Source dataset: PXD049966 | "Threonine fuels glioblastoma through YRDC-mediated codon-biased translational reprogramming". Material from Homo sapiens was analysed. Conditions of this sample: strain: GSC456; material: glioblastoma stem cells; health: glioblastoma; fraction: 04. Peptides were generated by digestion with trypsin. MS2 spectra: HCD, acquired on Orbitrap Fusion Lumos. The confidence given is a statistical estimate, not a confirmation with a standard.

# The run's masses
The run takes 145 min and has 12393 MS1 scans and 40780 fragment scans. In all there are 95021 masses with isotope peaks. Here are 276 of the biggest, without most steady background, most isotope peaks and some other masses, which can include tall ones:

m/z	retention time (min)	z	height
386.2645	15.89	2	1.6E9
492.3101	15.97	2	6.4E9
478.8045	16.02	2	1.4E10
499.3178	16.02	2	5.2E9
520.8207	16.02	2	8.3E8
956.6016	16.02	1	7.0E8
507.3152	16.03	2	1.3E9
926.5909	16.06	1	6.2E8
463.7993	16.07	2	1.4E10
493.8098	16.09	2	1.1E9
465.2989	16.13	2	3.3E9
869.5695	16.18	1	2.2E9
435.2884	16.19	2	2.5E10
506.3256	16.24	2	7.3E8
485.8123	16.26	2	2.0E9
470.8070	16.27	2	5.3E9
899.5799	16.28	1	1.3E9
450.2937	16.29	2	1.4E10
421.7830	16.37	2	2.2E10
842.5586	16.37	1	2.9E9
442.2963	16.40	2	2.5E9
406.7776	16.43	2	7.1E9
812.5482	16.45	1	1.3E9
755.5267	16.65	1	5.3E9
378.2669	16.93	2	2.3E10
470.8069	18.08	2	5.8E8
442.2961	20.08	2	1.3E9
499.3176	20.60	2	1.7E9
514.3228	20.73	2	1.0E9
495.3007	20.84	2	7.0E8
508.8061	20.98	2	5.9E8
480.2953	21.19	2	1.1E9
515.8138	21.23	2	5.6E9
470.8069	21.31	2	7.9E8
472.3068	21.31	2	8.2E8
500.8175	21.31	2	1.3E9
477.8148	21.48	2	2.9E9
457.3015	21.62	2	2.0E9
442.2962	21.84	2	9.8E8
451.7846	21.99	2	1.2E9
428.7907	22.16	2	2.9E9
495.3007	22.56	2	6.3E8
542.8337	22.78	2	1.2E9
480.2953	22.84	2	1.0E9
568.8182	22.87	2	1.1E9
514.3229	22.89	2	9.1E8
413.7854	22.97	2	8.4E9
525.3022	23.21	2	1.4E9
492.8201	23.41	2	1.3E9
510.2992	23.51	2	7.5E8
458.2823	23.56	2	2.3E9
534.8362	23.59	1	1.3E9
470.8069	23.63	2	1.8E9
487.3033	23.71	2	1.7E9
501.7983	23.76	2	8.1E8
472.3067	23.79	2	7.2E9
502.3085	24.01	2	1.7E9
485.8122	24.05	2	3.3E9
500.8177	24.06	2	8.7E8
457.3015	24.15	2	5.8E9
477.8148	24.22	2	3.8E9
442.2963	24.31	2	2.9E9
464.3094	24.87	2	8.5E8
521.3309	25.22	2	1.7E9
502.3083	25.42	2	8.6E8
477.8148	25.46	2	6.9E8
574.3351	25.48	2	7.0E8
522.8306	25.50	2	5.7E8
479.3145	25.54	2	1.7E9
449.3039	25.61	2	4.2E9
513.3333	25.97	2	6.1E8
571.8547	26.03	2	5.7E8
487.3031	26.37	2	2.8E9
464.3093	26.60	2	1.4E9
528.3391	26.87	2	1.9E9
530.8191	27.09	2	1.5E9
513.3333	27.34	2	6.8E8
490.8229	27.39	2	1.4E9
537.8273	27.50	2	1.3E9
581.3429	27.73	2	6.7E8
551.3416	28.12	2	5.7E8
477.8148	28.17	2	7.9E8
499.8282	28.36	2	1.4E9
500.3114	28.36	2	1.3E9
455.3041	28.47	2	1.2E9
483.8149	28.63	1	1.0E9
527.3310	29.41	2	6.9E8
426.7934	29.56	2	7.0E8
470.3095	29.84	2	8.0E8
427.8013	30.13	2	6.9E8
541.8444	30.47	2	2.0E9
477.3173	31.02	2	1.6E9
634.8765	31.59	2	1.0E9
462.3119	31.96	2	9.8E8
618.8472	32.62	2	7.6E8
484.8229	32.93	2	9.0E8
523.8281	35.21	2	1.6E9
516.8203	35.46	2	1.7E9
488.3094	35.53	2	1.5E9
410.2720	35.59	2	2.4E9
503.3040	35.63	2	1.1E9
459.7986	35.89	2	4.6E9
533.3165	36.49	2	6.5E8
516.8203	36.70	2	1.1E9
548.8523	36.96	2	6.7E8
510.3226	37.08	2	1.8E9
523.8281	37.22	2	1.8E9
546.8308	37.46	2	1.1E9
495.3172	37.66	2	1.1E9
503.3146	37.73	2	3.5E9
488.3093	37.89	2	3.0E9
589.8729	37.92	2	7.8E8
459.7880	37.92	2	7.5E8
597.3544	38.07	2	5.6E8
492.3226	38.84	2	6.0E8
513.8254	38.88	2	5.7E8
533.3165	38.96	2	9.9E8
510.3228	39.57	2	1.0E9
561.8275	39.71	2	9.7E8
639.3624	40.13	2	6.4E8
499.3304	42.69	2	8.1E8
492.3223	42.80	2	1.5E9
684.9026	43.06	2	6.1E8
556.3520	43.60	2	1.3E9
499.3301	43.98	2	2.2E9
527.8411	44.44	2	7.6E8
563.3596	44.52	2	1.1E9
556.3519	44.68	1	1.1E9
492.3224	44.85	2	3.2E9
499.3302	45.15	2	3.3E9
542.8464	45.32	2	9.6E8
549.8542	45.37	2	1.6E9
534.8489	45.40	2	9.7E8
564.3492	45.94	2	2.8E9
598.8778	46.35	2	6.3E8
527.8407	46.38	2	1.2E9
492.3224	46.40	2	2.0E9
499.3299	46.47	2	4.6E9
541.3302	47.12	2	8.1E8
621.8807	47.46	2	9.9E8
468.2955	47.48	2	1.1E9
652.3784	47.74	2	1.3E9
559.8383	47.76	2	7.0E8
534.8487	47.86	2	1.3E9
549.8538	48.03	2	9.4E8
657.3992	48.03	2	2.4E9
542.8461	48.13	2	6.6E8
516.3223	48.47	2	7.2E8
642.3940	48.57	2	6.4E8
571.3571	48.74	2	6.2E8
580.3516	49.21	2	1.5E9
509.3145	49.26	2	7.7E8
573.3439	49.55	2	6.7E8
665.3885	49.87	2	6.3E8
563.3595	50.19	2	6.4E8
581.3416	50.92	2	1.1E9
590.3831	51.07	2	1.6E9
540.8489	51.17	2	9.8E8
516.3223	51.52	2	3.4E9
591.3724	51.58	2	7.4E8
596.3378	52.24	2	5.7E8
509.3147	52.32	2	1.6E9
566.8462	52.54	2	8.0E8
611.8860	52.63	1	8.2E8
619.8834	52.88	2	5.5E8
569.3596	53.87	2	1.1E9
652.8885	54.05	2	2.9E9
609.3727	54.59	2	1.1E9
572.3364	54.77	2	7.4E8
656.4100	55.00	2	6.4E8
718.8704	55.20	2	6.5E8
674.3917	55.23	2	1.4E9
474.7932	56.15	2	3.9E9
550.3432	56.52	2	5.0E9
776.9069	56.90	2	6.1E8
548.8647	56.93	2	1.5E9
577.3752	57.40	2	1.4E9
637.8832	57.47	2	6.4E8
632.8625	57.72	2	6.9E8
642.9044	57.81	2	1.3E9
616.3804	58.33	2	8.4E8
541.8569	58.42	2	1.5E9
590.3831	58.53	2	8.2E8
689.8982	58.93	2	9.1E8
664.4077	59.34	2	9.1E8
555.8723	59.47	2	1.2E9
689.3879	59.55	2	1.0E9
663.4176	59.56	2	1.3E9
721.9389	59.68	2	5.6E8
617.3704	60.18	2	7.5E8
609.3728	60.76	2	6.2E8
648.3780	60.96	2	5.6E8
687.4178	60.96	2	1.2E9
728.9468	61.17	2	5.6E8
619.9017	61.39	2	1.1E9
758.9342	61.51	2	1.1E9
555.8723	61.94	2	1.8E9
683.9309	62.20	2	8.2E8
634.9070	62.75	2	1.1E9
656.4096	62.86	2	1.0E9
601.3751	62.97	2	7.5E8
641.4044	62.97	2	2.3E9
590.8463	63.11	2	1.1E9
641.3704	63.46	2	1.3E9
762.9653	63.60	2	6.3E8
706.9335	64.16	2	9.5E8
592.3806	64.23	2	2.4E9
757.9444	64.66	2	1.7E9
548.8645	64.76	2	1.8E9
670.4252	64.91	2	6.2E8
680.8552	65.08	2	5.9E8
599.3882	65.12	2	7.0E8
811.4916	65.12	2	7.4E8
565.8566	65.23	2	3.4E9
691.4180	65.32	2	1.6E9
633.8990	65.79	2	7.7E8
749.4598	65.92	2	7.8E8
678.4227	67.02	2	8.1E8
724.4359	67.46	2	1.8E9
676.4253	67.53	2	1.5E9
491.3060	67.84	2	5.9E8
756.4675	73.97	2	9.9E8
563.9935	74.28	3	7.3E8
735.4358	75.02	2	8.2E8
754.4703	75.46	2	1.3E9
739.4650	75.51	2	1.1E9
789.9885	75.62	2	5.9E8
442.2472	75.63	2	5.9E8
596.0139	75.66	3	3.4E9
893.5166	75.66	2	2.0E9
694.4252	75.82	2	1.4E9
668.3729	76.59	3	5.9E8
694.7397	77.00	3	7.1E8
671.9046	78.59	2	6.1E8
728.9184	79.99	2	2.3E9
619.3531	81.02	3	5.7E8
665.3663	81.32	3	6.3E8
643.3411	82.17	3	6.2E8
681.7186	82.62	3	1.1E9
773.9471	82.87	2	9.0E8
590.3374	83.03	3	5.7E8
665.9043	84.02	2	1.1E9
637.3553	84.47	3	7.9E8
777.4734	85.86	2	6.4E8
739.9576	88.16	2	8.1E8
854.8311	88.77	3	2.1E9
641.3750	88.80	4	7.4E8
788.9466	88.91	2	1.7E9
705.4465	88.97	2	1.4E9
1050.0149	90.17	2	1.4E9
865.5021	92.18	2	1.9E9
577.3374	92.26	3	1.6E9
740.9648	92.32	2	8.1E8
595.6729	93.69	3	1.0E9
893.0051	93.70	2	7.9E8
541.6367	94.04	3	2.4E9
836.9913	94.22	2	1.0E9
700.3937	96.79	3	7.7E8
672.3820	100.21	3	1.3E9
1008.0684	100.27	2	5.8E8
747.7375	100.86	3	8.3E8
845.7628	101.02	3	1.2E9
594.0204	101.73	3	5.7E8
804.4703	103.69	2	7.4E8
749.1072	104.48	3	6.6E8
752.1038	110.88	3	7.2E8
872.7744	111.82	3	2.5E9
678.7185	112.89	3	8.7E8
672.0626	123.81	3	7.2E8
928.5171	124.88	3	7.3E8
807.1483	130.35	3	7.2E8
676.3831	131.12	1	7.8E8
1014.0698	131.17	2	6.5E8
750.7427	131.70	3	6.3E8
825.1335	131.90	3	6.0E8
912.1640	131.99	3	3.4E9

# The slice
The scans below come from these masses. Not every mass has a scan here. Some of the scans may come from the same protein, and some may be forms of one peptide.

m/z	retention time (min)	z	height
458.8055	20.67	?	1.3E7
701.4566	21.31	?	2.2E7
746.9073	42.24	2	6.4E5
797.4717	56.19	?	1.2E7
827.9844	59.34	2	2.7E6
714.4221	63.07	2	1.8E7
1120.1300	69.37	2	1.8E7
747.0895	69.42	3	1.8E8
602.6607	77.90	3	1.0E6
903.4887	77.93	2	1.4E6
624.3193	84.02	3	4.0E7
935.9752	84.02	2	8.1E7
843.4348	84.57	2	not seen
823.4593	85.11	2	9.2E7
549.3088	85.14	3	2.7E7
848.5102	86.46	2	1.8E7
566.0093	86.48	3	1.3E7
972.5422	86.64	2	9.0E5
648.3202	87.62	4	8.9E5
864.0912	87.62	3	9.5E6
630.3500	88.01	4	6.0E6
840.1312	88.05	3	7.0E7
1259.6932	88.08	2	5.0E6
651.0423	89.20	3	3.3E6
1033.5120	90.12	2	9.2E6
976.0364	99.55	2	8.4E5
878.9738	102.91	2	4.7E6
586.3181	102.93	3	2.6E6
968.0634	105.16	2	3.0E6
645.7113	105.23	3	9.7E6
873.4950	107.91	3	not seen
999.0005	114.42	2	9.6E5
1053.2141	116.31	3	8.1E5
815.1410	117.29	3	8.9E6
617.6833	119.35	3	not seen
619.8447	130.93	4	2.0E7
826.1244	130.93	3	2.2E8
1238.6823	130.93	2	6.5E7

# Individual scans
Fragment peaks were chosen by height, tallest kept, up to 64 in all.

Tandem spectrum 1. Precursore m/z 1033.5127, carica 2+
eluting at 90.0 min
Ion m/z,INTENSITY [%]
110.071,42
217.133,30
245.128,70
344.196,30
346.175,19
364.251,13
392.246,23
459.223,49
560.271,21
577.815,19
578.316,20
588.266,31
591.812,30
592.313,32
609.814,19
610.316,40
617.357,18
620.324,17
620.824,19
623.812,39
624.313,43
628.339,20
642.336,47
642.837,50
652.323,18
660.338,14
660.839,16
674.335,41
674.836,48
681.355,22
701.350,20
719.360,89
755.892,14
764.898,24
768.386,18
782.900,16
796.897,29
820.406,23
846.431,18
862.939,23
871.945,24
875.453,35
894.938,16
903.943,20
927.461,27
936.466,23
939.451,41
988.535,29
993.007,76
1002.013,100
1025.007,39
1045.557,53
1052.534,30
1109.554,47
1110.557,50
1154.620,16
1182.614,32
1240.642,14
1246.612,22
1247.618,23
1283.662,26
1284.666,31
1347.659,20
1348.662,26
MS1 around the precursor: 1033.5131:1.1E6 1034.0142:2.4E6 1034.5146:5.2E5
Proposed peptide: (+304.21)-SM(+15.99)AASGNLGHTPFVDEL, probability 0.99
Source protein: Cytochrome b-c1 complex subunit 2, mitochondrial (UQCRC2, P22695)
Fragment matches: 719.360 y(6), 1045.557 b(9)-64, 1110.557 b(9)+i, 459.223 internal-PFVD, 674.836 b(11)^2+i, 1109.554 b(9), 624.313 b(10)^2+i, 110.071 H immonium, 939.451 b(7), 674.335 b(11)^2, 610.316 b(3), 623.812 b(10)^2, 1025.007 precursor-17^2, 875.453 b(7)-64, 1182.614 b(10)-64, 1284.666 b(11)-64+i, 588.266 internal-PFVDE, 344.196 internal-PFV, 1052.534 b(8), 988.535 b(8)-64, 1283.662 b(11)-64, 1348.662 b(11)+i, 392.246 b(1), 820.406 y(7), 1247.618 b(10)+i, 1246.612 b(10), 681.355 b(4), 701.350 y(6)-18, 1347.659 b(11), 346.175 internal-TPF, 617.357 b(4)-64, 768.386 b(5), 894.938 b(15)-17^2, 364.251 a(1)

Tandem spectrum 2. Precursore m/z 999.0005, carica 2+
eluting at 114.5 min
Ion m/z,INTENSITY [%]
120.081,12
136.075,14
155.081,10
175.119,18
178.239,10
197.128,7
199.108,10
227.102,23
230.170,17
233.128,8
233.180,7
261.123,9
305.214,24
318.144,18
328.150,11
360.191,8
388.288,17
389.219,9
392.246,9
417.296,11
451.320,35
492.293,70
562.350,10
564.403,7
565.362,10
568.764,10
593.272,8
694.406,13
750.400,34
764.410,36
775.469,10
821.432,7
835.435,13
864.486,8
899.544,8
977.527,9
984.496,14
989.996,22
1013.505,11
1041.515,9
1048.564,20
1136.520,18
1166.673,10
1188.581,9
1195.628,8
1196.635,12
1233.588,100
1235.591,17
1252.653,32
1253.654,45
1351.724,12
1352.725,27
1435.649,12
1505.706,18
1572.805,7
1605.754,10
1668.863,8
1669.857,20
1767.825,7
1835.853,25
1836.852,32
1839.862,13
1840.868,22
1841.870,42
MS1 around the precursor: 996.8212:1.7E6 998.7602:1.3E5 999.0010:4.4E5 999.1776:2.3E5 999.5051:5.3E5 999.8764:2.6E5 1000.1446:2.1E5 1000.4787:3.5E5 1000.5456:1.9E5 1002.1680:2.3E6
Proposed peptide: (+304.21)-SGLSDGYGFTTDLFGR, probability 0.99
Source protein: Heterogeneous nuclear ribonucleoprotein F (HNRNPF, P52597)
Fragment matches: 1233.588 y(11), 492.293 y(4), 764.410 b(5), 305.214 intact tag, 989.996 precursor-18^2, 1505.706 b(12), 175.119 y(1), 984.496 b(7), 136.075 Y immonium, 1435.649 y(13), 120.081 F immonium, 1013.505 y(9), 562.350 b(3), 1605.754 y(15), 1041.515 b(8), 392.246 b(1), 1188.581 b(9), 821.432 b(6)

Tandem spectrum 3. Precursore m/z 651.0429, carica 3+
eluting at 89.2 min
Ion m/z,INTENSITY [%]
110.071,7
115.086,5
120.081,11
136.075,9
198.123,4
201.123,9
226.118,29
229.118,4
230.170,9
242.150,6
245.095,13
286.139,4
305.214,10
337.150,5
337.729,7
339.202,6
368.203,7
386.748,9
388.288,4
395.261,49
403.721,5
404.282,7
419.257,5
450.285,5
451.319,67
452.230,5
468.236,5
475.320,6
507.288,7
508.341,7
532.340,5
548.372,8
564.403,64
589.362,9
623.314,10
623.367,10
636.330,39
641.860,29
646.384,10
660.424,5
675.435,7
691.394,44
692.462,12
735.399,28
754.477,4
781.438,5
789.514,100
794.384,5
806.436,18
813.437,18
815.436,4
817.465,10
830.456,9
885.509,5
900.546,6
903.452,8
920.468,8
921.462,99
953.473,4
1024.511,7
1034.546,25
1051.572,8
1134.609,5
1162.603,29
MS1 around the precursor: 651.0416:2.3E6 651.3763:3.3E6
Proposed peptide: (+304.21)-W(+15.99)EVADLQPQLK(+304.21), probability 0.90
Source protein: Cytochrome b-c1 complex subunit 2, mitochondrial (UQCRC2, P22695)
Fragment matches: 789.514 y(4), 921.462 b(5), 451.319 y(1), 564.403 y(2), 395.261 y(4)^2, 636.330 b(2), 226.118 internal-QP, 1162.603 b(7), 735.399 b(3), 1034.546 b(6), 806.436 b(4), 692.462 y(3), 305.214 intact tag, 386.748 y(4)-17^2, 201.123 internal-EV-28, 903.452 b(5)-18, 675.435 y(3)-17, 507.288 b(1), 242.150 internal-LQ, 900.546 y(5)-17, 339.202 internal-LQP, 1134.609 a(7), 198.123 internal-QP-28, 229.118 internal-EV, 286.139 internal-VAD

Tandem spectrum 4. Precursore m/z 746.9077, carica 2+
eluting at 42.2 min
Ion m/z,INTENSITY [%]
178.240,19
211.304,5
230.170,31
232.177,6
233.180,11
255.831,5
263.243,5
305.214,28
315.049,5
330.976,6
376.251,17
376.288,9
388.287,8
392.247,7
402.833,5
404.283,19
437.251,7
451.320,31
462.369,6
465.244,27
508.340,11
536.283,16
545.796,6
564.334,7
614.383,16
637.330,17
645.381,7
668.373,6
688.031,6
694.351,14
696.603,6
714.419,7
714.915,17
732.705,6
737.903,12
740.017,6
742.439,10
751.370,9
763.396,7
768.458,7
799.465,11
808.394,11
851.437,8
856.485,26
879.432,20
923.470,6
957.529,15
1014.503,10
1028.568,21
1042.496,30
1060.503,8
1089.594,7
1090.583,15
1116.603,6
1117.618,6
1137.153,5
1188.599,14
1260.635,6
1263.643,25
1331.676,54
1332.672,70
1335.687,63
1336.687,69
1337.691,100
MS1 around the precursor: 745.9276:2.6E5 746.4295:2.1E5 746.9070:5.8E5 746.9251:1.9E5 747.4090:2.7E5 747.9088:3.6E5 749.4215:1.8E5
Proposed peptide: (+304.21)-C(+57.02)ATGGGAYK(+304.21), probability 0.99
Source protein: Pantothenate kinase 2, mitochondrial (PANK2, Q9BZ23) (or a close relative)
Fragment matches: 451.320 y(1), 1042.496 b(8), 305.214 intact tag, 465.244 b(1), 856.485 y(6), 1028.568 y(8), 879.432 b(7), 637.330 b(3), 536.283 b(2), 614.383 y(2), 957.529 y(7), 694.351 b(4), 737.903 precursor-18^2, 808.394 b(6), 799.465 y(5), 742.439 y(4), 1014.503 a(8), 751.370 b(5), 851.437 a(7), 437.251 a(1)

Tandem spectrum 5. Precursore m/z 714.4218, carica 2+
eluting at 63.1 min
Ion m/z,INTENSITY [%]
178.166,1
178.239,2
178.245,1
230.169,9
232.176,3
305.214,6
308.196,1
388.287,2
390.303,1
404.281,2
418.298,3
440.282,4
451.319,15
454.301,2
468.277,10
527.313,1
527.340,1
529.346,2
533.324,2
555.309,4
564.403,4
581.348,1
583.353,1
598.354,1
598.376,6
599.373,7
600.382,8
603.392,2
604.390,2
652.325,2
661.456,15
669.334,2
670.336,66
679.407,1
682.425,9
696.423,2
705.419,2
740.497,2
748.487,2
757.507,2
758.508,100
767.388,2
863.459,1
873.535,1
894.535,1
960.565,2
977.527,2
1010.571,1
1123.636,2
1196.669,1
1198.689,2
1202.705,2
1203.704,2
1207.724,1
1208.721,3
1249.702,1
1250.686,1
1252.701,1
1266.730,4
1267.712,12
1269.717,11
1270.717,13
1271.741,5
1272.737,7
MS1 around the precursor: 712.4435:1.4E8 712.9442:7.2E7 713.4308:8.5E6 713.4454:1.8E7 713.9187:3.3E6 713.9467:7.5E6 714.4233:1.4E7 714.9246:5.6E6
Proposed peptide: (+304.21)-YSDPPLK(+304.21), probability 0.99
Source protein: Heterogeneous nuclear ribonucleoprotein F (HNRNPF, P52597)
Fragment matches: 758.508 y(4), 670.336 b(3), 451.319 y(1), 661.456 y(3), 468.277 b(1), 305.214 intact tag, 440.282 a(1), 564.403 y(2), 555.309 b(2), 960.565 y(6), 652.325 b(3)-18, 977.527 b(6), 740.497 y(4)-18, 767.388 b(4), 705.419 precursor-18^2, 308.196 internal-PPL, 873.535 y(5), 527.313 a(2)

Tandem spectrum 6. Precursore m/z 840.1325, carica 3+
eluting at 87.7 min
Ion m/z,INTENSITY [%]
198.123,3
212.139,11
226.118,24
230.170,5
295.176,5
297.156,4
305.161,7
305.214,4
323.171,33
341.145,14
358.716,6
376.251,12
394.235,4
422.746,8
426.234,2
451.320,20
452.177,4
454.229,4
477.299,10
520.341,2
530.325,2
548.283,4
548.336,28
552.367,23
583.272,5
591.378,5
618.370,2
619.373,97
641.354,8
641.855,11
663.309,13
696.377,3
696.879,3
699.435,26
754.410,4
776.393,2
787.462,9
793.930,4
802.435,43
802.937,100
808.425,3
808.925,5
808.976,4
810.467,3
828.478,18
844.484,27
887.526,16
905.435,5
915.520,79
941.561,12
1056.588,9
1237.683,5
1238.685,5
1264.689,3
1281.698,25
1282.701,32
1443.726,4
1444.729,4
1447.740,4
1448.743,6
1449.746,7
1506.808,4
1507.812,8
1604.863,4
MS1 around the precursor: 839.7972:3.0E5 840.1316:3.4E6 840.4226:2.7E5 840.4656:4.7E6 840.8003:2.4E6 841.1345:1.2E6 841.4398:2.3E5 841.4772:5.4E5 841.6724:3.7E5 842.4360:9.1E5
Proposed peptide: (+304.21)-ATAAPAGAPPQPQDLEFTK(+304.21), probability 0.99
Source protein: Cytochrome b-c1 complex subunit 2, mitochondrial (UQCRC2, P22695)
Fragment matches: 619.373 b(4), 915.520 b(8), 802.435 y(11)^2, 323.171 internal-PPQ, 1282.701 y(8)+i, 548.336 b(3), 844.484 b(7), 699.435 y(3), 1281.698 y(8), 226.118 internal-PQ, 552.367 y(2), 451.320 y(1), 828.478 y(4), 887.526 a(8), 341.145 internal-PQD, 663.309 internal-PPQPQD, 376.251 b(1), 941.561 y(5), 641.855 y(8)^2+i, 477.299 b(2), 787.462 b(6), 1056.588 y(6), 641.354 y(8)^2, 1238.685 b(11)+i, 591.378 a(4), 1237.683 b(11), 583.272 internal-PQDLE, 454.229 internal-PQDL, 793.930 y(11)-17^2, 305.214 intact tag, 1506.808 y(10), 548.283 internal-PPQPQ, 297.156 internal-APAG, 696.879 y(9)-18^2+i, 810.467 y(4)-18, 198.123 internal-PQ-28, 696.377 y(9)-18^2, 520.341 a(3), 530.325 b(3)-18

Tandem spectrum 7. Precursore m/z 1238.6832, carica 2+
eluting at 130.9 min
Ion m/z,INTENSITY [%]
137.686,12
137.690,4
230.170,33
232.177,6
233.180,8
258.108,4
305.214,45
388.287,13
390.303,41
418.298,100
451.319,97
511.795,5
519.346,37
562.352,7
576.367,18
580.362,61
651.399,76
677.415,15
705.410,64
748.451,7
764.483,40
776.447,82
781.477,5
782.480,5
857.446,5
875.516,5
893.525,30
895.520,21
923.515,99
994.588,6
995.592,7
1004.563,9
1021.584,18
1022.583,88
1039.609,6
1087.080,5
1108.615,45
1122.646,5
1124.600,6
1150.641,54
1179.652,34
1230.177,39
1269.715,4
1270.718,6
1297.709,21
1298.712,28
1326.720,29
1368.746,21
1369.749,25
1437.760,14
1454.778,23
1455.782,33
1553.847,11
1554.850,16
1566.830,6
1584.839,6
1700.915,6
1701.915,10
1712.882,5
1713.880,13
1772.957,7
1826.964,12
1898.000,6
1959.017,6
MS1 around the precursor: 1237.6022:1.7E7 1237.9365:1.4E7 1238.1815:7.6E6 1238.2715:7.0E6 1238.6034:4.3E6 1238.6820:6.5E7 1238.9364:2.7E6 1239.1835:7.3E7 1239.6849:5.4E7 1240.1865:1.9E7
Proposed peptide: (+304.21)-ITGEAFVQFASQELAEK(+304.21), probability 0.99
Source protein: Heterogeneous nuclear ribonucleoprotein F (HNRNPF, P52597)
Fragment matches: 418.298 b(1), 923.515 b(6), 451.319 y(1), 1022.583 b(7), 776.447 b(5), 651.399 y(3), 705.410 b(4), 580.362 y(2), 1150.641 b(8), 1108.615 y(7), 305.214 intact tag, 390.303 a(1), 764.483 y(4), 1230.177 precursor-17^2, 519.346 b(2), 1179.652 y(8), 1455.782 b(11), 893.525 y(5), 1326.720 y(9), 1298.712 b(9)+i, 1369.749 b(10)+i, 1454.778 y(10), 1297.709 b(9), 895.520 a(6), 1368.746 b(10), 1021.584 y(6), 576.367 b(3), 1554.850 y(11)+i, 677.415 a(4), 1437.760 b(11)-18, 1553.847 y(11), 1701.915 y(12)+i, 1004.563 b(7)-18, 748.451 a(5), 995.592 a(7)+i, 562.352 y(2)-18, 994.588 a(7), 1270.718 a(9)+i, 1700.915 y(12), 1122.646 a(8), 875.516 y(5)-18, 1712.882 b(13), 258.108 internal-QE, 1269.715 a(9)

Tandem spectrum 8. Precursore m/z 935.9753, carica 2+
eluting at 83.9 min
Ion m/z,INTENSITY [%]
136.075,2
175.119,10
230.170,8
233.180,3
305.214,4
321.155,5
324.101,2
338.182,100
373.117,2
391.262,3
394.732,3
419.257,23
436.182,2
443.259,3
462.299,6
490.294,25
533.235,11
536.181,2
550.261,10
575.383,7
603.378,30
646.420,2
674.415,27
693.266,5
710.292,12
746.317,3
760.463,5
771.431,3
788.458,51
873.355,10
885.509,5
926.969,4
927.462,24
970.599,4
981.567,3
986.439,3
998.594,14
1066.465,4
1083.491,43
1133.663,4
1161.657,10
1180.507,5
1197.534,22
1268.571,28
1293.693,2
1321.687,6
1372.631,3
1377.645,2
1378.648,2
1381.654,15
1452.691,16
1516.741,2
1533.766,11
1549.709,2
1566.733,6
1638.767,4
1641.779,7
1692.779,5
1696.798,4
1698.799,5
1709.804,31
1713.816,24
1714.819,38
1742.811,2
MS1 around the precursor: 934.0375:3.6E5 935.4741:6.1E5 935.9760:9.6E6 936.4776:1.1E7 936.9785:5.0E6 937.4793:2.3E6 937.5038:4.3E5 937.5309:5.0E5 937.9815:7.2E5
Proposed peptide: (+304.21)-NALANPLYC(+57.02)PDYR, probability 0.99
Source protein: Cytochrome b-c1 complex subunit 2, mitochondrial (UQCRC2, P22695)
Fragment matches: 338.182 y(2), 788.458 b(5), 1083.491 y(8), 603.378 b(3), 1268.571 y(10), 674.415 b(4), 490.294 b(2), 927.462 precursor-17^2, 419.257 b(1), 1197.534 y(9), 1452.691 y(12), 1381.654 y(11), 998.594 b(7), 710.292 y(5), 1533.766 b(11), 533.235 y(4)-17, 1161.657 b(8), 873.355 y(6), 550.261 y(4), 175.119 y(1), 575.383 a(3), 462.299 a(2), 1321.687 b(9), 760.463 a(5), 321.155 y(2)-17, 693.266 y(5)-17, 1180.507 y(9)-17, 885.509 b(6), 1133.663 a(8), 1066.465 y(8)-17, 305.214 intact tag, 926.969 precursor-18^2, 970.599 a(7), 391.262 a(1), 986.439 y(7), 981.567 b(7)-17, 771.431 b(5)-17, 746.317 internal-PLYC(+57.02)PD, 1516.741 b(11)-17, 646.420 a(4), 373.117 internal-C(+57.02)PD, 136.075 Y immonium, 1293.693 a(9), 324.101 internal-YC(+57.02), 436.182 y(3)-17, 536.181 internal-YC(+57.02)PD

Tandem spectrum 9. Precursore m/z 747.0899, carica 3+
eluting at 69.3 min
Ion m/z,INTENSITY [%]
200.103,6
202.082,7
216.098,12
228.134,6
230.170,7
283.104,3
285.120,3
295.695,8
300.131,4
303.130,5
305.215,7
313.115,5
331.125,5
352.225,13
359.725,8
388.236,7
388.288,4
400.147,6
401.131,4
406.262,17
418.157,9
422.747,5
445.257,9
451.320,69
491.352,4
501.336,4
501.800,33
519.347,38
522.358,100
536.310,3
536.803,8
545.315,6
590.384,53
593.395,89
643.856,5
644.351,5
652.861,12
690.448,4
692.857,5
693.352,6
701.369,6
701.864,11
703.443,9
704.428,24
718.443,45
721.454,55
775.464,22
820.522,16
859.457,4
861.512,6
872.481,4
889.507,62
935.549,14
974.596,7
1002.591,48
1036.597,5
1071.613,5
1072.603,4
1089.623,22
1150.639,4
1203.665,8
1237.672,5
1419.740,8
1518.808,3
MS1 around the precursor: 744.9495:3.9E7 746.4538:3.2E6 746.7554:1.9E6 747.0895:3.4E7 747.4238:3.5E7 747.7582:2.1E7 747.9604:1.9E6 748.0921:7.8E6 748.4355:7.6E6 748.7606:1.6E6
Proposed peptide: (+304.21)-TIAQGNLSNTDVQAAK(+304.21), probability 0.99
Source protein: Cytochrome b-c1 complex subunit 2, mitochondrial (UQCRC2, P22695)
Fragment matches: 522.358 y(2), 593.395 y(3), 451.320 y(1), 889.507 b(6), 721.454 y(4), 590.384 b(3), 1002.591 b(7), 718.443 b(4), 519.347 b(2), 704.428 y(4)-17, 775.464 b(5), 1089.623 b(8), 406.262 b(1), 820.522 y(5), 935.549 y(6), 216.098 internal-NT, 418.157 internal-SNTD, 703.443 y(4)-18, 1203.665 b(9), 1419.740 b(11), 974.596 a(7), 202.082 internal-SN, 305.215 intact tag, 228.134 internal-NL, 200.103 internal-AQ, 861.512 a(6), 303.130 internal-SNT, 331.125 internal-NTD, 1036.597 y(7), 1071.613 b(8)-18, 313.115 internal-NTD-18, 1237.672 y(9), 1072.603 b(8)-17, 501.336 b(2)-18, 690.448 a(4), 1150.639 y(8), 300.131 internal-QGN, 872.481 b(6)-17, 491.352 a(2), 285.120 internal-SNT-18, 1518.808 b(12)

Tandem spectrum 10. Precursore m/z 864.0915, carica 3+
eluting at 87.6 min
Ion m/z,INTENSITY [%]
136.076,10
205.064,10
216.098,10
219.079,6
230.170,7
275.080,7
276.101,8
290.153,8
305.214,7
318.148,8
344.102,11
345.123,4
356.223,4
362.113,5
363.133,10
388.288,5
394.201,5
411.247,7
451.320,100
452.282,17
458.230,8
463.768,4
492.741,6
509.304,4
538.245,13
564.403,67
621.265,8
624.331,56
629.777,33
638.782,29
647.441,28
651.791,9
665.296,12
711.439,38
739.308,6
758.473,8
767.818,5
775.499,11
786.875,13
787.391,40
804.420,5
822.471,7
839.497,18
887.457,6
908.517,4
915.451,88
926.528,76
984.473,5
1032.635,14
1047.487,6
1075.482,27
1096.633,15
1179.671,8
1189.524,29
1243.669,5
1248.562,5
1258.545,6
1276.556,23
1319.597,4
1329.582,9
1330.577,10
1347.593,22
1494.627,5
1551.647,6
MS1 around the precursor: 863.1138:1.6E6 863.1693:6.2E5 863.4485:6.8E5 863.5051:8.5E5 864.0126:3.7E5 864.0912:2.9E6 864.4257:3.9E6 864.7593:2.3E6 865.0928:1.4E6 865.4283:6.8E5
Proposed peptide: (+304.21)-FGDYQC(+57.02)NSAM(+15.99)GISQM(+15.99)LK(+304.21), probability 0.99
Source protein: Arginine--tRNA ligase, cytoplasmic (RARS1, P54136)
Fragment matches: 451.320 y(1), 915.451 b(5), 926.528 y(5), 564.403 y(2), 624.331 b(3), 787.391 b(4), 711.439 y(3), 1189.524 b(7), 647.441 y(3)-64, 1075.482 b(6), 1276.556 b(8), 1347.593 b(9), 839.497 y(4), 452.282 b(1), 1096.633 y(7), 1032.635 y(7)-64, 344.102 internal-C(+57.02)NS-18, 775.499 y(4)-64, 216.098 internal-SQ, 205.064 internal-M(+15.99)G, 363.133 internal-SQM(+15.99), 1330.577 b(9)-17, 136.076 Y immonium, 1329.582 b(9)-18, 318.148 internal-M(+15.99)GI, 276.101 internal-QM(+15.99), 1179.671 y(8)-64, 305.214 intact tag, 275.080 internal-C(+57.02)N, 822.471 y(4)-17, 887.457 a(5), 1258.545 b(8)-18, 1047.487 a(6), 219.079 internal-AM(+15.99), 1551.647 b(11), 1248.562 a(8), 1494.627 b(10), 1243.669 y(8), 362.113 internal-C(+57.02)NS, 509.304 b(2), 1319.597 a(9), 356.223 y(3)^2, 908.517 y(5)-18, 345.123 internal-SQM(+15.99)-18, 463.768 y(5)^2

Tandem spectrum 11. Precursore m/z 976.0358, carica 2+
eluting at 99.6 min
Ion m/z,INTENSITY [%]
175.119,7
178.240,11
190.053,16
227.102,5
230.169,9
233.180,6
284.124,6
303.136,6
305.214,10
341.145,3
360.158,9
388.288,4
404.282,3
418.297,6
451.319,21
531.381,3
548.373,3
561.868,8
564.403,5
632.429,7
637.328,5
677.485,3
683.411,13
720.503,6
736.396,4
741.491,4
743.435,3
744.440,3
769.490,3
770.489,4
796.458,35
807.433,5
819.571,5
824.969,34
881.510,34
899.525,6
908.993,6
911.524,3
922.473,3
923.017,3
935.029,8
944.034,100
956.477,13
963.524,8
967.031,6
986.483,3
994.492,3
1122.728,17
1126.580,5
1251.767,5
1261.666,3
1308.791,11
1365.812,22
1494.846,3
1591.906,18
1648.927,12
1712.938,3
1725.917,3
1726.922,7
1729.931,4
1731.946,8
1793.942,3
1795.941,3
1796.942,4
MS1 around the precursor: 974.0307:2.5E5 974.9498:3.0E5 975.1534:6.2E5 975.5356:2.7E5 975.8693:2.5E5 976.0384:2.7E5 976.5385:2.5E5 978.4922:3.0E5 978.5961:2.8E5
Proposed peptide: (+42.01)-M(+15.99)LGPEGGEGFVVK(+304.21)LR, probability 0.99
Source protein: Heterogeneous nuclear ribonucleoprotein F (HNRNPF, P52597)
Fragment matches: 944.034 precursor-64^2, 796.458 y(12)^2, 824.969 y(13)^2, 881.510 y(14)^2, 1365.812 y(10), 1591.906 y(12), 1122.728 y(7), 190.053 b(1), 683.411 y(10)^2, 1648.927 y(13), 1308.791 y(9), 305.214 intact tag, 360.158 b(3), 561.868 y(7)^2, 175.119 y(1), 720.503 y(3), 303.136 b(2), 284.124 internal-GPE, 967.031 precursor-18^2, 819.571 y(4), 227.102 internal-PE, 1251.767 y(8), 1712.938 b(14)-64, 1494.846 y(11), 341.145 internal-GPEG

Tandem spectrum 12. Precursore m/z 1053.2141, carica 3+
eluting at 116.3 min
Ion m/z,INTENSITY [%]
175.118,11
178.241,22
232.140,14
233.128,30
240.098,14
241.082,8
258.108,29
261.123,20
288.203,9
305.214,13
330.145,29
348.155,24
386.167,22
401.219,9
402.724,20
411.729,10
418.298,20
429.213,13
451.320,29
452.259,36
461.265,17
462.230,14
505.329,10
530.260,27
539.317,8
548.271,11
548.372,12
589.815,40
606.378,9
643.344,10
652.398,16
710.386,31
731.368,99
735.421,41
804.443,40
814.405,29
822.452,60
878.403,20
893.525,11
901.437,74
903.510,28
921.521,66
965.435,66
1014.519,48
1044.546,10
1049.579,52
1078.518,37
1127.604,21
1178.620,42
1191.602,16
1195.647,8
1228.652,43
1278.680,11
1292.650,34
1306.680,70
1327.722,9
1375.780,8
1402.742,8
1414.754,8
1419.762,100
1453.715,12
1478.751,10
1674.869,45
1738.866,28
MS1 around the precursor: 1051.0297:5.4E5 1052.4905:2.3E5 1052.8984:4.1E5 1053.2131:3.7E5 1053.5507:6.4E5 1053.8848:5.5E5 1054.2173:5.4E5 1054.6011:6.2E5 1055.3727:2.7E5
Proposed peptide: (+304.21)-LSTESVQEQLPYSVTLISM(+15.99)PATTEGR, probability 0.99
Source protein: LIM domain kinase 2 (LIMK2, P53671)
Fragment matches: 1419.762 b(10), 731.368 y(7), 901.437 y(9)-64, 1306.680 b(9), 921.521 b(6), 965.435 y(9), 822.452 b(5), 1049.579 b(7), 1014.519 y(10)-64, 1674.869 y(16)-64, 1228.652 y(12)-64, 1178.620 b(8), 735.421 b(4), 804.443 b(5)-18, 1078.518 y(10), 1292.650 y(12), 233.128 internal-PY-28, 814.405 y(8)-64, 258.108 internal-QE, 330.145 internal-PYS-18, 1738.866 y(16), 903.510 b(6)-18, 348.155 internal-PYS, 386.167 internal-QEQ, 1127.604 y(11)-64, 418.298 b(1), 261.123 internal-PY, 878.403 y(8), 1191.602 y(11), 232.140 y(2), 240.098 internal-QE-18, 462.230 y(4), 305.214 intact tag, 1278.680 a(9), 893.525 a(6), 548.271 internal-PYSVT, 175.118 y(1), 505.329 b(2), 1478.751 y(14), 606.378 b(3), 1327.722 y(13)-64, 1414.754 y(14)-64, 1402.742 b(10)-17

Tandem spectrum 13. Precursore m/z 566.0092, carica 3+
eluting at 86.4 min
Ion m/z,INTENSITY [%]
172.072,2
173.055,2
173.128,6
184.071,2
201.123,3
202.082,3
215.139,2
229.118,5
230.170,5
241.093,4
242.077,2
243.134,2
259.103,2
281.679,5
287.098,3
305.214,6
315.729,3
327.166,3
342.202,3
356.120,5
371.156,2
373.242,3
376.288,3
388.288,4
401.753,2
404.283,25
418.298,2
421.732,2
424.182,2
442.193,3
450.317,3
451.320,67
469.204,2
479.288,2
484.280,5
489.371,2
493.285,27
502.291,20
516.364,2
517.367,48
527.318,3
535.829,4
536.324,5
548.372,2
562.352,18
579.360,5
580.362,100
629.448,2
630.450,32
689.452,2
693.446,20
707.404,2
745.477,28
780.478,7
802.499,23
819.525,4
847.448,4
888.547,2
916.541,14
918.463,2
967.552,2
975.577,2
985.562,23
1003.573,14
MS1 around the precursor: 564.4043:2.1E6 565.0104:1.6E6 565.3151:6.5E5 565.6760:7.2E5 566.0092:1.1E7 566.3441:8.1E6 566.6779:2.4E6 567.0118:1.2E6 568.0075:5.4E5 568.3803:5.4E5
Proposed peptide: (+304.21)-VILDGNSLEK(+304.21), probability 0.99
Source protein: Prostaglandin reductase 2 (PTGR2, Q8N8N7)
Fragment matches: 580.362 y(2), 451.320 y(1), 517.367 b(2), 630.450 b(3), 745.477 b(4), 404.283 b(1), 985.562 b(7)-18, 802.499 b(5), 693.446 y(3), 562.352 y(2)-18, 1003.573 b(7), 916.541 b(6), 780.478 y(4), 173.128 internal-SL-28, 305.214 intact tag, 281.679 y(2)-18^2, 229.118 internal-LD, 241.093 internal-GNS-18, 287.098 internal-DGN, 376.288 a(1), 201.123 internal-SL, 202.082 internal-NS, 342.202 internal-ILD, 975.577 a(7), 243.134 internal-LE, 172.072 internal-GN, 215.139 internal-LE-28, 259.103 internal-GNS, 888.547 a(6), 184.071 internal-NS-18, 173.055 internal-DG, 489.371 a(2)

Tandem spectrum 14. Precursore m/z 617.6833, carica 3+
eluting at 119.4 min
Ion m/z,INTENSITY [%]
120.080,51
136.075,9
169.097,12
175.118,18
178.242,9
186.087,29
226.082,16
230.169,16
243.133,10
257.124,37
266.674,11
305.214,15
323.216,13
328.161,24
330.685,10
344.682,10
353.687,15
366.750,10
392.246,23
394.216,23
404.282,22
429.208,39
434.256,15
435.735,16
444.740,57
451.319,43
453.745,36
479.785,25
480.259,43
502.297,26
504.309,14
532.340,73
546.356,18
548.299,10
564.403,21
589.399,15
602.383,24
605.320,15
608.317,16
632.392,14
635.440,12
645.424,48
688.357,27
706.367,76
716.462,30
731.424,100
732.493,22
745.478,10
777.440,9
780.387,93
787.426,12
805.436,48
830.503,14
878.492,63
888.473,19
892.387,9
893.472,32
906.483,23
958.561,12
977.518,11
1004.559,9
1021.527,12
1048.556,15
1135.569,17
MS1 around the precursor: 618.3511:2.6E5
Proposed peptide: (+304.21)-VQLANQIYDLVDR, probability 0.99
Source protein: Inhibitor of growth protein 3 (ING3, Q9NXR8)
Fragment matches: 780.387 y(6), 532.340 b(2), 645.424 b(3), 893.472 y(7), 716.462 b(4), 502.297 y(4), 404.282 b(1), 175.118 y(1), 1135.569 y(9), 305.214 intact tag, 830.503 b(5), 958.561 b(6), 1021.527 y(8), 136.075 Y immonium

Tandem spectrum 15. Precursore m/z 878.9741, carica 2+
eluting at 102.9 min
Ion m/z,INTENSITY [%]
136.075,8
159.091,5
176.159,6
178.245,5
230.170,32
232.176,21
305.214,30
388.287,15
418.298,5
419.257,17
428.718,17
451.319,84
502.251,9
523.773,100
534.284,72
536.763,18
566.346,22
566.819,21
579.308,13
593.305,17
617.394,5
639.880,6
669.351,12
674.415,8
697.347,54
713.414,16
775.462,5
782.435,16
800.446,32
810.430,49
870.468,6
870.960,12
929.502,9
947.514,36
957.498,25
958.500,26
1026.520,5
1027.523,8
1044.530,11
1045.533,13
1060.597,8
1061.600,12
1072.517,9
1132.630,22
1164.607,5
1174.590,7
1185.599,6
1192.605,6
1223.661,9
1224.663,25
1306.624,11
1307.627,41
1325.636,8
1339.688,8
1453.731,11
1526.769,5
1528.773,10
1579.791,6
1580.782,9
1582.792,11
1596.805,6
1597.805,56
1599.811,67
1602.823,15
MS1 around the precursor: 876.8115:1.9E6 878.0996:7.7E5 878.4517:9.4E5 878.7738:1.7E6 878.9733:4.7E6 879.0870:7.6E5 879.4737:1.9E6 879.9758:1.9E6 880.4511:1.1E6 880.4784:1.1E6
Proposed peptide: (+304.21)-NDYIFSFDK(+304.21), probability 0.99
Source protein: Arginine--tRNA ligase, cytoplasmic (RARS1, P54136)
Fragment matches: 451.319 y(1), 534.284 b(2), 697.347 b(3), 810.430 b(4), 947.514 y(5), 800.446 y(4), 305.214 intact tag, 958.500 b(5)+i, 957.498 b(5), 566.346 y(2), 419.257 b(1), 782.435 y(4)-18, 713.414 y(3), 1045.533 b(6)+i, 669.351 a(3), 1306.624 b(8), 1044.530 b(6), 1223.661 y(7), 929.502 y(5)-18, 1060.597 y(6), 136.075 Y immonium, 1026.520 b(6)-18

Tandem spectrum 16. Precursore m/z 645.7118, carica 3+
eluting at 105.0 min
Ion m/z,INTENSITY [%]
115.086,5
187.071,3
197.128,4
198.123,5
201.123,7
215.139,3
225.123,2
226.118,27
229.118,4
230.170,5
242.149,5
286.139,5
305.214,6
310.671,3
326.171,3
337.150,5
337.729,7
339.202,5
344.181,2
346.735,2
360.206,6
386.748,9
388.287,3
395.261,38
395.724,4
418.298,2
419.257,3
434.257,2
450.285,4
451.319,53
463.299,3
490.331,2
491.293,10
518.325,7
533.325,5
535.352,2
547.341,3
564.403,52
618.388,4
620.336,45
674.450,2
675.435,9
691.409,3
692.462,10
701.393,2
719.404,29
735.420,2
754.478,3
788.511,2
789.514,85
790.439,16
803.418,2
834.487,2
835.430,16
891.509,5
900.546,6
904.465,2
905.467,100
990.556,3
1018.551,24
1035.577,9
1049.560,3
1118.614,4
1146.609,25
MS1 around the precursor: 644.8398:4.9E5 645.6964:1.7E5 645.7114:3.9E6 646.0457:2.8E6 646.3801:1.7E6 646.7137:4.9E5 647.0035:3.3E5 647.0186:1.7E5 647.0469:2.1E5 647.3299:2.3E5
Compared with scan 3, this peptide measures about 15.99 Da lighter. Recurring here: that scan's y(1), y(2), y(3), y(4) and y(4)^2. Moved by the same mass: scan 3's b(1) to 491.293, b(2) to 620.336, b(3) to 719.404, b(4) to 790.439, b(5) to 905.467.
Proposed peptide: (+304.21)-WEVADLQPQLK(+304.21), probability 0.99
Source protein: Cytochrome b-c1 complex subunit 2, mitochondrial (UQCRC2, P22695)
Fragment matches: 905.467 b(5), 789.514 y(4), 451.319 y(1), 564.403 y(2), 620.336 b(2), 395.261 y(4)^2, 719.404 b(3), 226.118 internal-QP, 1146.609 b(7), 1018.551 b(6), 790.439 b(4), 692.462 y(3), 491.293 b(1), 386.748 y(4)-17^2, 675.435 y(3)-17, 201.123 internal-EV-28, 900.546 y(5)-17, 305.214 intact tag, 339.202 internal-LQP, 198.123 internal-QP-28, 242.149 internal-LQ, 286.139 internal-VAD, 1118.614 a(7), 229.118 internal-EV, 990.556 a(6), 691.409 a(3), 187.071 internal-AD, 463.299 a(1), 346.735 y(3)^2, 674.450 y(3)-18, 701.393 b(3)-18

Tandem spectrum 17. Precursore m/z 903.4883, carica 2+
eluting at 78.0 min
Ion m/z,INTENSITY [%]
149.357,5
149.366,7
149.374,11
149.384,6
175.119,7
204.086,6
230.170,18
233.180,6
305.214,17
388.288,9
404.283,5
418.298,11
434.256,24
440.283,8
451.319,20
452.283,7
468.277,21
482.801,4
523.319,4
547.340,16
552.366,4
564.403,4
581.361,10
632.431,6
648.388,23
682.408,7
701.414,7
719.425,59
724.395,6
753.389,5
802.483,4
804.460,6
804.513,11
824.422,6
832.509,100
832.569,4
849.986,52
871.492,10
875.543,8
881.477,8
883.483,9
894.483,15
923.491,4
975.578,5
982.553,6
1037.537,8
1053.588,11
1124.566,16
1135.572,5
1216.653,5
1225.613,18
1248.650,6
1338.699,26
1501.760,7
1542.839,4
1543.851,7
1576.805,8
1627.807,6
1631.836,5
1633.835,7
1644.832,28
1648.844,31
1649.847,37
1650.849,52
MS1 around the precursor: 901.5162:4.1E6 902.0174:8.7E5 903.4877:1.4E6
Proposed peptide: (+304.21)-YLTSNVAYGSTGIR, probability 0.99
Source protein: Pantothenate kinase 2, mitochondrial (PANK2, Q9BZ23) (or a close relative)
Fragment matches: 1338.699 y(13), 468.277 b(1), 1225.613 y(12), 305.214 intact tag, 1124.566 y(11), 894.483 precursor-18^2, 1053.588 b(7), 581.361 b(2), 883.483 b(5), 1037.537 y(10), 440.283 a(1), 175.119 y(1), 682.408 b(3), 982.553 b(6), 824.422 y(8), 753.389 y(7), 1216.653 b(8), 923.491 y(9)

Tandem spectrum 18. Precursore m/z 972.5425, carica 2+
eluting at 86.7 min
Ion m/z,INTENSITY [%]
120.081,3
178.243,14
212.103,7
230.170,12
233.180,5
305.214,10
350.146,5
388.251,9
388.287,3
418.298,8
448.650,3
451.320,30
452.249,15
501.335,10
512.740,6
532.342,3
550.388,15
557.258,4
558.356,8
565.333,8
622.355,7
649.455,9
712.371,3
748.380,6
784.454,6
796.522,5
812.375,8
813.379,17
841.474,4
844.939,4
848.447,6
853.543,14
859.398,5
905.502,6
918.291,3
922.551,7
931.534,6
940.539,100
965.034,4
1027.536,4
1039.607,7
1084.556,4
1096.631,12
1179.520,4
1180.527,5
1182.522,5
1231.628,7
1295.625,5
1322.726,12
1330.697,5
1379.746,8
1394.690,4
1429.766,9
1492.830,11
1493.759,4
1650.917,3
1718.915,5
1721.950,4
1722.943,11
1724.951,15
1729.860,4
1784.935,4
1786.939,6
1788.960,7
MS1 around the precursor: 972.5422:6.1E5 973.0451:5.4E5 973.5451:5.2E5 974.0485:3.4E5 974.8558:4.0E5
Proposed peptide: (+304.21)-M(+15.99)LGPEGGEGFVVK(+304.21), probability 0.99
Source protein: Heterogeneous nuclear ribonucleoprotein F (HNRNPF, P52597)
Fragment matches: 940.539 precursor-64^2, 451.320 y(1), 452.249 b(1), 550.388 y(2), 853.543 y(5), 1096.631 y(8), 1322.726 y(10), 1492.830 y(12), 501.335 b(2)-64, 305.214 intact tag, 649.455 y(3), 1429.766 b(12)-64, 558.356 b(3)-64, 1379.746 y(11), 565.333 b(2), 1231.628 b(10)-64, 1039.607 y(7), 622.355 b(3), 848.447 b(5), 784.454 b(5)-64, 1330.697 b(11)-64, 1295.625 b(10), 796.522 y(4), 1084.556 b(9)-64, 1493.759 b(12), 1027.536 b(8)-64, 1394.690 b(11), 841.474 b(6)-64, 120.081 F immonium

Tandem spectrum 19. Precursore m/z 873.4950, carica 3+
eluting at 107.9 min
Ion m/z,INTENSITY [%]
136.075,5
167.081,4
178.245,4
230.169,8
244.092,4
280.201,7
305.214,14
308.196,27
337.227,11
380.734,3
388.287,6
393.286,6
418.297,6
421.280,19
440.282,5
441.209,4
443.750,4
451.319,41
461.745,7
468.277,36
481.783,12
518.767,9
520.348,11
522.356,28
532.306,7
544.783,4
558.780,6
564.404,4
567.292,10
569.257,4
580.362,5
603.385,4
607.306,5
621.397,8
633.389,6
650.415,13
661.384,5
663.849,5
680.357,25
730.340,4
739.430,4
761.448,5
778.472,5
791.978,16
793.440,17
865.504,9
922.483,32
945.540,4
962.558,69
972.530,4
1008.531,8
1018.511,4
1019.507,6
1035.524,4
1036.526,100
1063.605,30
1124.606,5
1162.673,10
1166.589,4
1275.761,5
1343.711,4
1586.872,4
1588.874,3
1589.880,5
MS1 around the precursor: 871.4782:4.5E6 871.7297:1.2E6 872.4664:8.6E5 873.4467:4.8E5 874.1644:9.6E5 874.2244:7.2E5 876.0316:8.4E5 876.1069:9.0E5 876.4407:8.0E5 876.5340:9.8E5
Proposed peptide: (+304.21)-YPDLENPPLLVTPSQQAK(+304.21), probability 0.99
Source protein: Arginine--tRNA ligase, cytoplasmic (RARS1, P54136)
Fragment matches: 1036.526 b(6), 962.558 y(6), 451.319 y(1), 468.277 b(1), 922.483 b(5), 1063.605 y(7), 522.356 y(2), 308.196 internal-PPL, 680.357 b(3), 421.280 internal-PPLL, 793.440 b(4), 791.978 y(12)^2, 305.214 intact tag, 650.415 y(3), 481.783 y(6)^2, 520.348 internal-PPLLV, 1162.673 y(8), 865.504 y(5), 1008.531 a(6), 621.397 internal-PPLLVT, 532.306 y(7)^2, 1019.507 b(6)-17, 633.389 y(3)-17, 778.472 y(4), 440.282 a(1), 1275.761 y(9), 761.448 y(4)-17, 136.075 Y immonium, 1343.711 b(9), 1018.511 b(6)-18, 569.257 internal-PDLEN, 441.209 internal-PSQQ, 244.092 internal-EN

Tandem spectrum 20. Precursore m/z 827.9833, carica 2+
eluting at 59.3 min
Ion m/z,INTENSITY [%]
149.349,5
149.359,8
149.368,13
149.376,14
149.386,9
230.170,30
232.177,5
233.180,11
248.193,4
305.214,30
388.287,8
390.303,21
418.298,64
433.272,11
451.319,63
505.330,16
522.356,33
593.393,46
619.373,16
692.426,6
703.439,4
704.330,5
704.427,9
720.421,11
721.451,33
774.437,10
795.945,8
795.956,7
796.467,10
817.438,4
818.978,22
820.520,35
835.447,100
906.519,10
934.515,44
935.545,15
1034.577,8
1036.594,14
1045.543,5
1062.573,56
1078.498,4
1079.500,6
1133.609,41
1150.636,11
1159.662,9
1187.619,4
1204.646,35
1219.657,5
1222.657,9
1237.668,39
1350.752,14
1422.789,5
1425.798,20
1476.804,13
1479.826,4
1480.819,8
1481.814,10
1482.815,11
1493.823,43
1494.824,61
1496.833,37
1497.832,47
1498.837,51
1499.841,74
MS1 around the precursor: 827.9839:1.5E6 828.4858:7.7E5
Relative to scan 9, this peptide measures about 584.30 Da lighter. Shared peaks include scan 9's y(2), y(3), y(4), y(5), y(6), y(7), y(8) and y(9). Moved by the same mass: scan 9's b(7) to 418.298 (b(1) here), b(8) to 505.330 (b(2) here), b(9) to 619.373 (b(3) here), b(11) to 835.447 (b(5) here), b(12) to 934.515 (b(6) here).
Proposed peptide: (+304.21)-LSNTDVQAAK(+304.21), probability 0.99
Source protein: Cytochrome b-c1 complex subunit 2, mitochondrial (UQCRC2, P22695)
Fragment matches: 835.447 b(5), 418.298 b(1), 451.319 y(1), 1062.573 b(7), 593.393 y(3), 934.515 b(6), 1133.609 b(8), 1237.668 y(9), 1204.646 b(9), 820.520 y(5), 522.356 y(2), 721.451 y(4), 305.214 intact tag, 818.978 precursor-18^2, 390.303 a(1), 505.330 b(2), 619.373 b(3), 935.545 y(6), 1036.594 y(7), 1150.636 y(8), 720.421 b(4), 906.519 a(6), 704.427 y(4)-17, 1034.577 a(7), 692.426 a(4), 1045.543 b(7)-17, 1219.657 y(9)-18, 1187.619 b(9)-17, 817.438 b(5)-18, 703.439 y(4)-18

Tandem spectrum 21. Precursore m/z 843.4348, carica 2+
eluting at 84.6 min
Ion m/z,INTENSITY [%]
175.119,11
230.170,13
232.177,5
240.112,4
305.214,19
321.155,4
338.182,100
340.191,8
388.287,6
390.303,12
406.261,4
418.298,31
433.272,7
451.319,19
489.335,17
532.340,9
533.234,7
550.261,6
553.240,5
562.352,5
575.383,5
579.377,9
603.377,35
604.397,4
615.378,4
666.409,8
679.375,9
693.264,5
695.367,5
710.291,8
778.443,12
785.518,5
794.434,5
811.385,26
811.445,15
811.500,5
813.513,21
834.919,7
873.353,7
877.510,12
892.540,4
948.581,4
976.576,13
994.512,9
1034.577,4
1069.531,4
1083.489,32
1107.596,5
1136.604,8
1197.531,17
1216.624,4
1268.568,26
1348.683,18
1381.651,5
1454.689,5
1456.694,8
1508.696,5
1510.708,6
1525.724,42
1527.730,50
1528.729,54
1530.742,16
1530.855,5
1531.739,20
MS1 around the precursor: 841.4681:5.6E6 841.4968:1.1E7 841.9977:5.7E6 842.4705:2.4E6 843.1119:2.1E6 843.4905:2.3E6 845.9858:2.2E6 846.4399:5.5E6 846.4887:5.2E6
Compared with scan 8, the neutral mass is about 185.08 Da lighter. Shared peaks include that scan's y(1), y(2), y(4), y(5), y(6), y(8), y(9) and y(10). Shifted by that mass: scan 8's b(3) to 418.298 (b(1) here), b(4) to 489.335 (b(2) here), b(5) to 603.377 (b(3) here), b(7) to 813.513 (b(5) here), b(8) to 976.576 (b(6) here).
Proposed peptide: (+304.21)-LANPLYC(+57.02)PDYR, probability 0.99
Source protein: Cytochrome b-c1 complex subunit 2, mitochondrial (UQCRC2, P22695)
Fragment matches: 338.182 y(2), 603.377 b(3), 1083.489 y(8), 418.298 b(1), 1268.568 y(10), 813.513 b(5), 305.214 intact tag, 1348.683 b(9), 489.335 b(2), 1197.531 y(9), 976.576 b(6), 390.303 a(1), 175.119 y(1), 1136.604 b(7), 710.291 y(5), 834.919 precursor-17^2, 533.234 y(4)-17, 873.353 y(6), 550.261 y(4), 785.518 a(5), 575.383 a(3), 693.264 y(5)-17, 321.155 y(2)-17, 948.581 a(6), 1216.624 b(8)-17

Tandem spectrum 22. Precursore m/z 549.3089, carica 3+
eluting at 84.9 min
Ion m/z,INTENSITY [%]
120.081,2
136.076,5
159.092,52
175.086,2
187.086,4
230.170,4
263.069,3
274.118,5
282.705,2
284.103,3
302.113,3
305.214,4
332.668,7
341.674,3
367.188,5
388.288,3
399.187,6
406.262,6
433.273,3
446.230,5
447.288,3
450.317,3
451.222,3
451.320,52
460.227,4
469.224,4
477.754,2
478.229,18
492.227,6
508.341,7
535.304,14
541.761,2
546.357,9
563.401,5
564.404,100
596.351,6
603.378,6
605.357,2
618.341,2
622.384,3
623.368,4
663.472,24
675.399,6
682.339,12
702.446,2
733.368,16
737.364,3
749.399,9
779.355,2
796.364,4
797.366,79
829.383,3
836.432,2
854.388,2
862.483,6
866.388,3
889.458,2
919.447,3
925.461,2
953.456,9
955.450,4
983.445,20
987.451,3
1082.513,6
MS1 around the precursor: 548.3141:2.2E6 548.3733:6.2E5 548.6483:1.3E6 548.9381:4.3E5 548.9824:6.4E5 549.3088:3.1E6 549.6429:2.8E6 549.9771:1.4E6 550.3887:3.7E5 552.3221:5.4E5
Proposed peptide: (+304.21)-TEM(+15.99)DWVLK(+304.21), probability 0.99
Source protein: Heterogeneous nuclear ribonucleoprotein F (HNRNPF, P52597)
Fragment matches: 564.404 y(2), 797.366 b(4), 451.320 y(1), 159.092 W immonium, 663.472 y(3), 983.445 b(5), 733.368 b(4)-64, 535.304 b(2), 682.339 b(3), 406.262 b(1), 1082.513 b(6), 274.118 internal-DW-28, 955.450 a(5), 305.214 intact tag, 919.447 b(5)-64, 302.113 internal-DW, 263.069 internal-M(+15.99)D, 618.341 b(3)-64, 282.705 y(2)^2, 779.355 b(4)-18

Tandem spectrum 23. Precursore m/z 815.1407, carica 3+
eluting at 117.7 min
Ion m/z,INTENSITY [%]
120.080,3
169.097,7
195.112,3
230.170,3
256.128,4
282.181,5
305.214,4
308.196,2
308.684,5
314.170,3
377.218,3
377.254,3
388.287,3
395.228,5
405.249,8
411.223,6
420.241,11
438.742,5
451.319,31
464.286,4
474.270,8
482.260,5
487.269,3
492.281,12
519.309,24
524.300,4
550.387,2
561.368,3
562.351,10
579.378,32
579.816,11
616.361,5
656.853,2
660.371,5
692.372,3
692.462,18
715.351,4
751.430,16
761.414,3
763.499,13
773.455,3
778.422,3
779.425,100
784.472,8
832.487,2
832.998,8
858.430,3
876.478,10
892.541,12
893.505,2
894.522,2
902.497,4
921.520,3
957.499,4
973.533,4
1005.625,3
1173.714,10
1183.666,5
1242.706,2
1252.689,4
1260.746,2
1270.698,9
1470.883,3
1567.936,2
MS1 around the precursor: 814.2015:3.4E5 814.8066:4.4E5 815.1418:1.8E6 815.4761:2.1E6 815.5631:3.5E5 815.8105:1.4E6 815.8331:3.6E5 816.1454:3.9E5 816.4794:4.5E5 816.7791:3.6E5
Proposed peptide: (+304.21)-DVPYPPPLSPAIEAIQK(+304.21), probability 0.99
Source protein: Prostaglandin reductase 2 (PTGR2, Q8N8N7)
Fragment matches: 779.425 b(4), 579.378 y(2), 451.319 y(1), 519.309 b(2), 692.462 y(3), 751.430 a(4), 763.499 y(4), 892.541 y(5), 492.281 internal-PPPLS, 420.241 b(1), 876.478 b(5), 562.351 y(2)-17, 1173.714 y(8), 1270.698 b(9), 832.998 y(13)^2, 784.472 y(12)^2, 405.249 internal-PPPL, 169.097 internal-PA, 411.223 internal-PAIE, 616.361 b(3), 482.260 internal-PAIEA, 1183.666 b(8), 395.228 internal-PPLS, 282.181 internal-PAI, 973.533 b(6), 1252.689 b(9)-18, 256.128 internal-SPA, 305.214 intact tag, 1005.625 y(6), 561.368 y(2)-18, 314.170 internal-AIE, 1470.883 y(11), 761.414 b(4)-18, 195.112 internal-PP, 308.196 internal-PPL, 1260.746 y(9), 1567.936 y(12), 1242.706 a(9)

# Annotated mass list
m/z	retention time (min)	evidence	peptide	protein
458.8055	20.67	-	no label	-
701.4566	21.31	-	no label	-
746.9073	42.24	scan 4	(+304.21)-C(+57.02)ATGGGAYK(+304.21)	PANK2 (or a close relative)
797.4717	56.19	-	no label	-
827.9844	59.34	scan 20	(+304.21)-LSNTDVQAAK(+304.21)	UQCRC2
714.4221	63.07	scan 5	(+304.21)-YSDPPLK(+304.21)	HNRNPF
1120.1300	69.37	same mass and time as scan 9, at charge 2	(+304.21)-TIAQGNLSNTDVQAAK(+304.21)	UQCRC2
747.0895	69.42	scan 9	(+304.21)-TIAQGNLSNTDVQAAK(+304.21)	UQCRC2
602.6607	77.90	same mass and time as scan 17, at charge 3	(+304.21)-YLTSNVAYGSTGIR	PANK2 (or a close relative)
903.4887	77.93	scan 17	(+304.21)-YLTSNVAYGSTGIR	PANK2 (or a close relative)
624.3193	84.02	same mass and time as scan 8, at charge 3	(+304.21)-NALANPLYC(+57.02)PDYR	UQCRC2
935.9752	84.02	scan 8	(+304.21)-NALANPLYC(+57.02)PDYR	UQCRC2
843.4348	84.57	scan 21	(+304.21)-LANPLYC(+57.02)PDYR	UQCRC2
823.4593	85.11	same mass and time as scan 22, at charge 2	(+304.21)-TEM(+15.99)DWVLK(+304.21)	HNRNPF
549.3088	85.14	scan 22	(+304.21)-TEM(+15.99)DWVLK(+304.21)	HNRNPF
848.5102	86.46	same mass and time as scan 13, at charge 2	(+304.21)-VILDGNSLEK(+304.21)	PTGR2
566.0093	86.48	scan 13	(+304.21)-VILDGNSLEK(+304.21)	PTGR2
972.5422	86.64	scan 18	(+304.21)-M(+15.99)LGPEGGEGFVVK(+304.21)	HNRNPF
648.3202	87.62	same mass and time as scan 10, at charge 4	(+304.21)-FGDYQC(+57.02)NSAM(+15.99)GISQM(+15.99)LK(+304.21)	RARS1
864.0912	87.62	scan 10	(+304.21)-FGDYQC(+57.02)NSAM(+15.99)GISQM(+15.99)LK(+304.21)	RARS1
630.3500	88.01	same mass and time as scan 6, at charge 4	(+304.21)-ATAAPAGAPPQPQDLEFTK(+304.21)	UQCRC2
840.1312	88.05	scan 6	(+304.21)-ATAAPAGAPPQPQDLEFTK(+304.21)	UQCRC2
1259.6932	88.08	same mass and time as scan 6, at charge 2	(+304.21)-ATAAPAGAPPQPQDLEFTK(+304.21)	UQCRC2
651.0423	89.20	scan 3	(+304.21)-W(+15.99)EVADLQPQLK(+304.21)	UQCRC2
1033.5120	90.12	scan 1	(+304.21)-SM(+15.99)AASGNLGHTPFVDEL	UQCRC2
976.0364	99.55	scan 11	(+42.01)-M(+15.99)LGPEGGEGFVVK(+304.21)LR	HNRNPF
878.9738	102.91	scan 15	(+304.21)-NDYIFSFDK(+304.21)	RARS1
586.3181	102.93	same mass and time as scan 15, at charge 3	(+304.21)-NDYIFSFDK(+304.21)	RARS1
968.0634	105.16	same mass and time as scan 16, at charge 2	(+304.21)-WEVADLQPQLK(+304.21)	UQCRC2
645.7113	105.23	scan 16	(+304.21)-WEVADLQPQLK(+304.21)	UQCRC2
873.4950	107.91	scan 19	(+304.21)-YPDLENPPLLVTPSQQAK(+304.21)	RARS1
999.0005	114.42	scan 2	(+304.21)-SGLSDGYGFTTDLFGR	HNRNPF
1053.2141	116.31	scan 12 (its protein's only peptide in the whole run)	(+304.21)-LSTESVQEQLPYSVTLISM(+15.99)PATTEGR	LIMK2 (rests on one peptide)
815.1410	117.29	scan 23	(+304.21)-DVPYPPPLSPAIEAIQK(+304.21)	PTGR2
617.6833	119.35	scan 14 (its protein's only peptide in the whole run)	(+304.21)-VQLANQIYDLVDR	ING3 (rests on one peptide)
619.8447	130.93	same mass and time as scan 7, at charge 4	(+304.21)-ITGEAFVQFASQELAEK(+304.21)	HNRNPF
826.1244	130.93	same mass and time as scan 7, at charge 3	(+304.21)-ITGEAFVQFASQELAEK(+304.21)	HNRNPF
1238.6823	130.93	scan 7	(+304.21)-ITGEAFVQFASQELAEK(+304.21)	HNRNPF

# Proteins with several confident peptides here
- Scans 1, 3, 6, 8, 9, 16, 20 and 21: 7 peptides of Cytochrome b-c1 complex subunit 2, mitochondrial (UQCRC2, P22695). These scans cover residues 24-42, 149-159, 184-196, 360-375 and 437-453 of its 453 residues.
- Scans 2, 5, 7, 11, 18 and 22: 6 peptides of Heterogeneous nuclear ribonucleoprotein F (HNRNPF, P52597). These scans cover residues 2-16, 91-98, 151-167, 194-200 and 247-262 of its 415 residues.
- Scans 4 and 17: 2 peptides of Pantothenate kinase 2, mitochondrial (PANK2, Q9BZ23). These scans cover residues 251-264 and 312-320 of its 570 residues. Each could also come from a close relative.
- Scans 10, 15 and 19: 3 peptides of Arginine--tRNA ligase, cytoplasmic (RARS1, P54136). These scans cover residues 92-126 and 514-522 of its 660 residues.
- Scans 13 and 23: 2 peptides of Prostaglandin reductase 2 (PTGR2, Q8N8N7). These scans cover residues 107-116 and 262-278 of its 351 residues.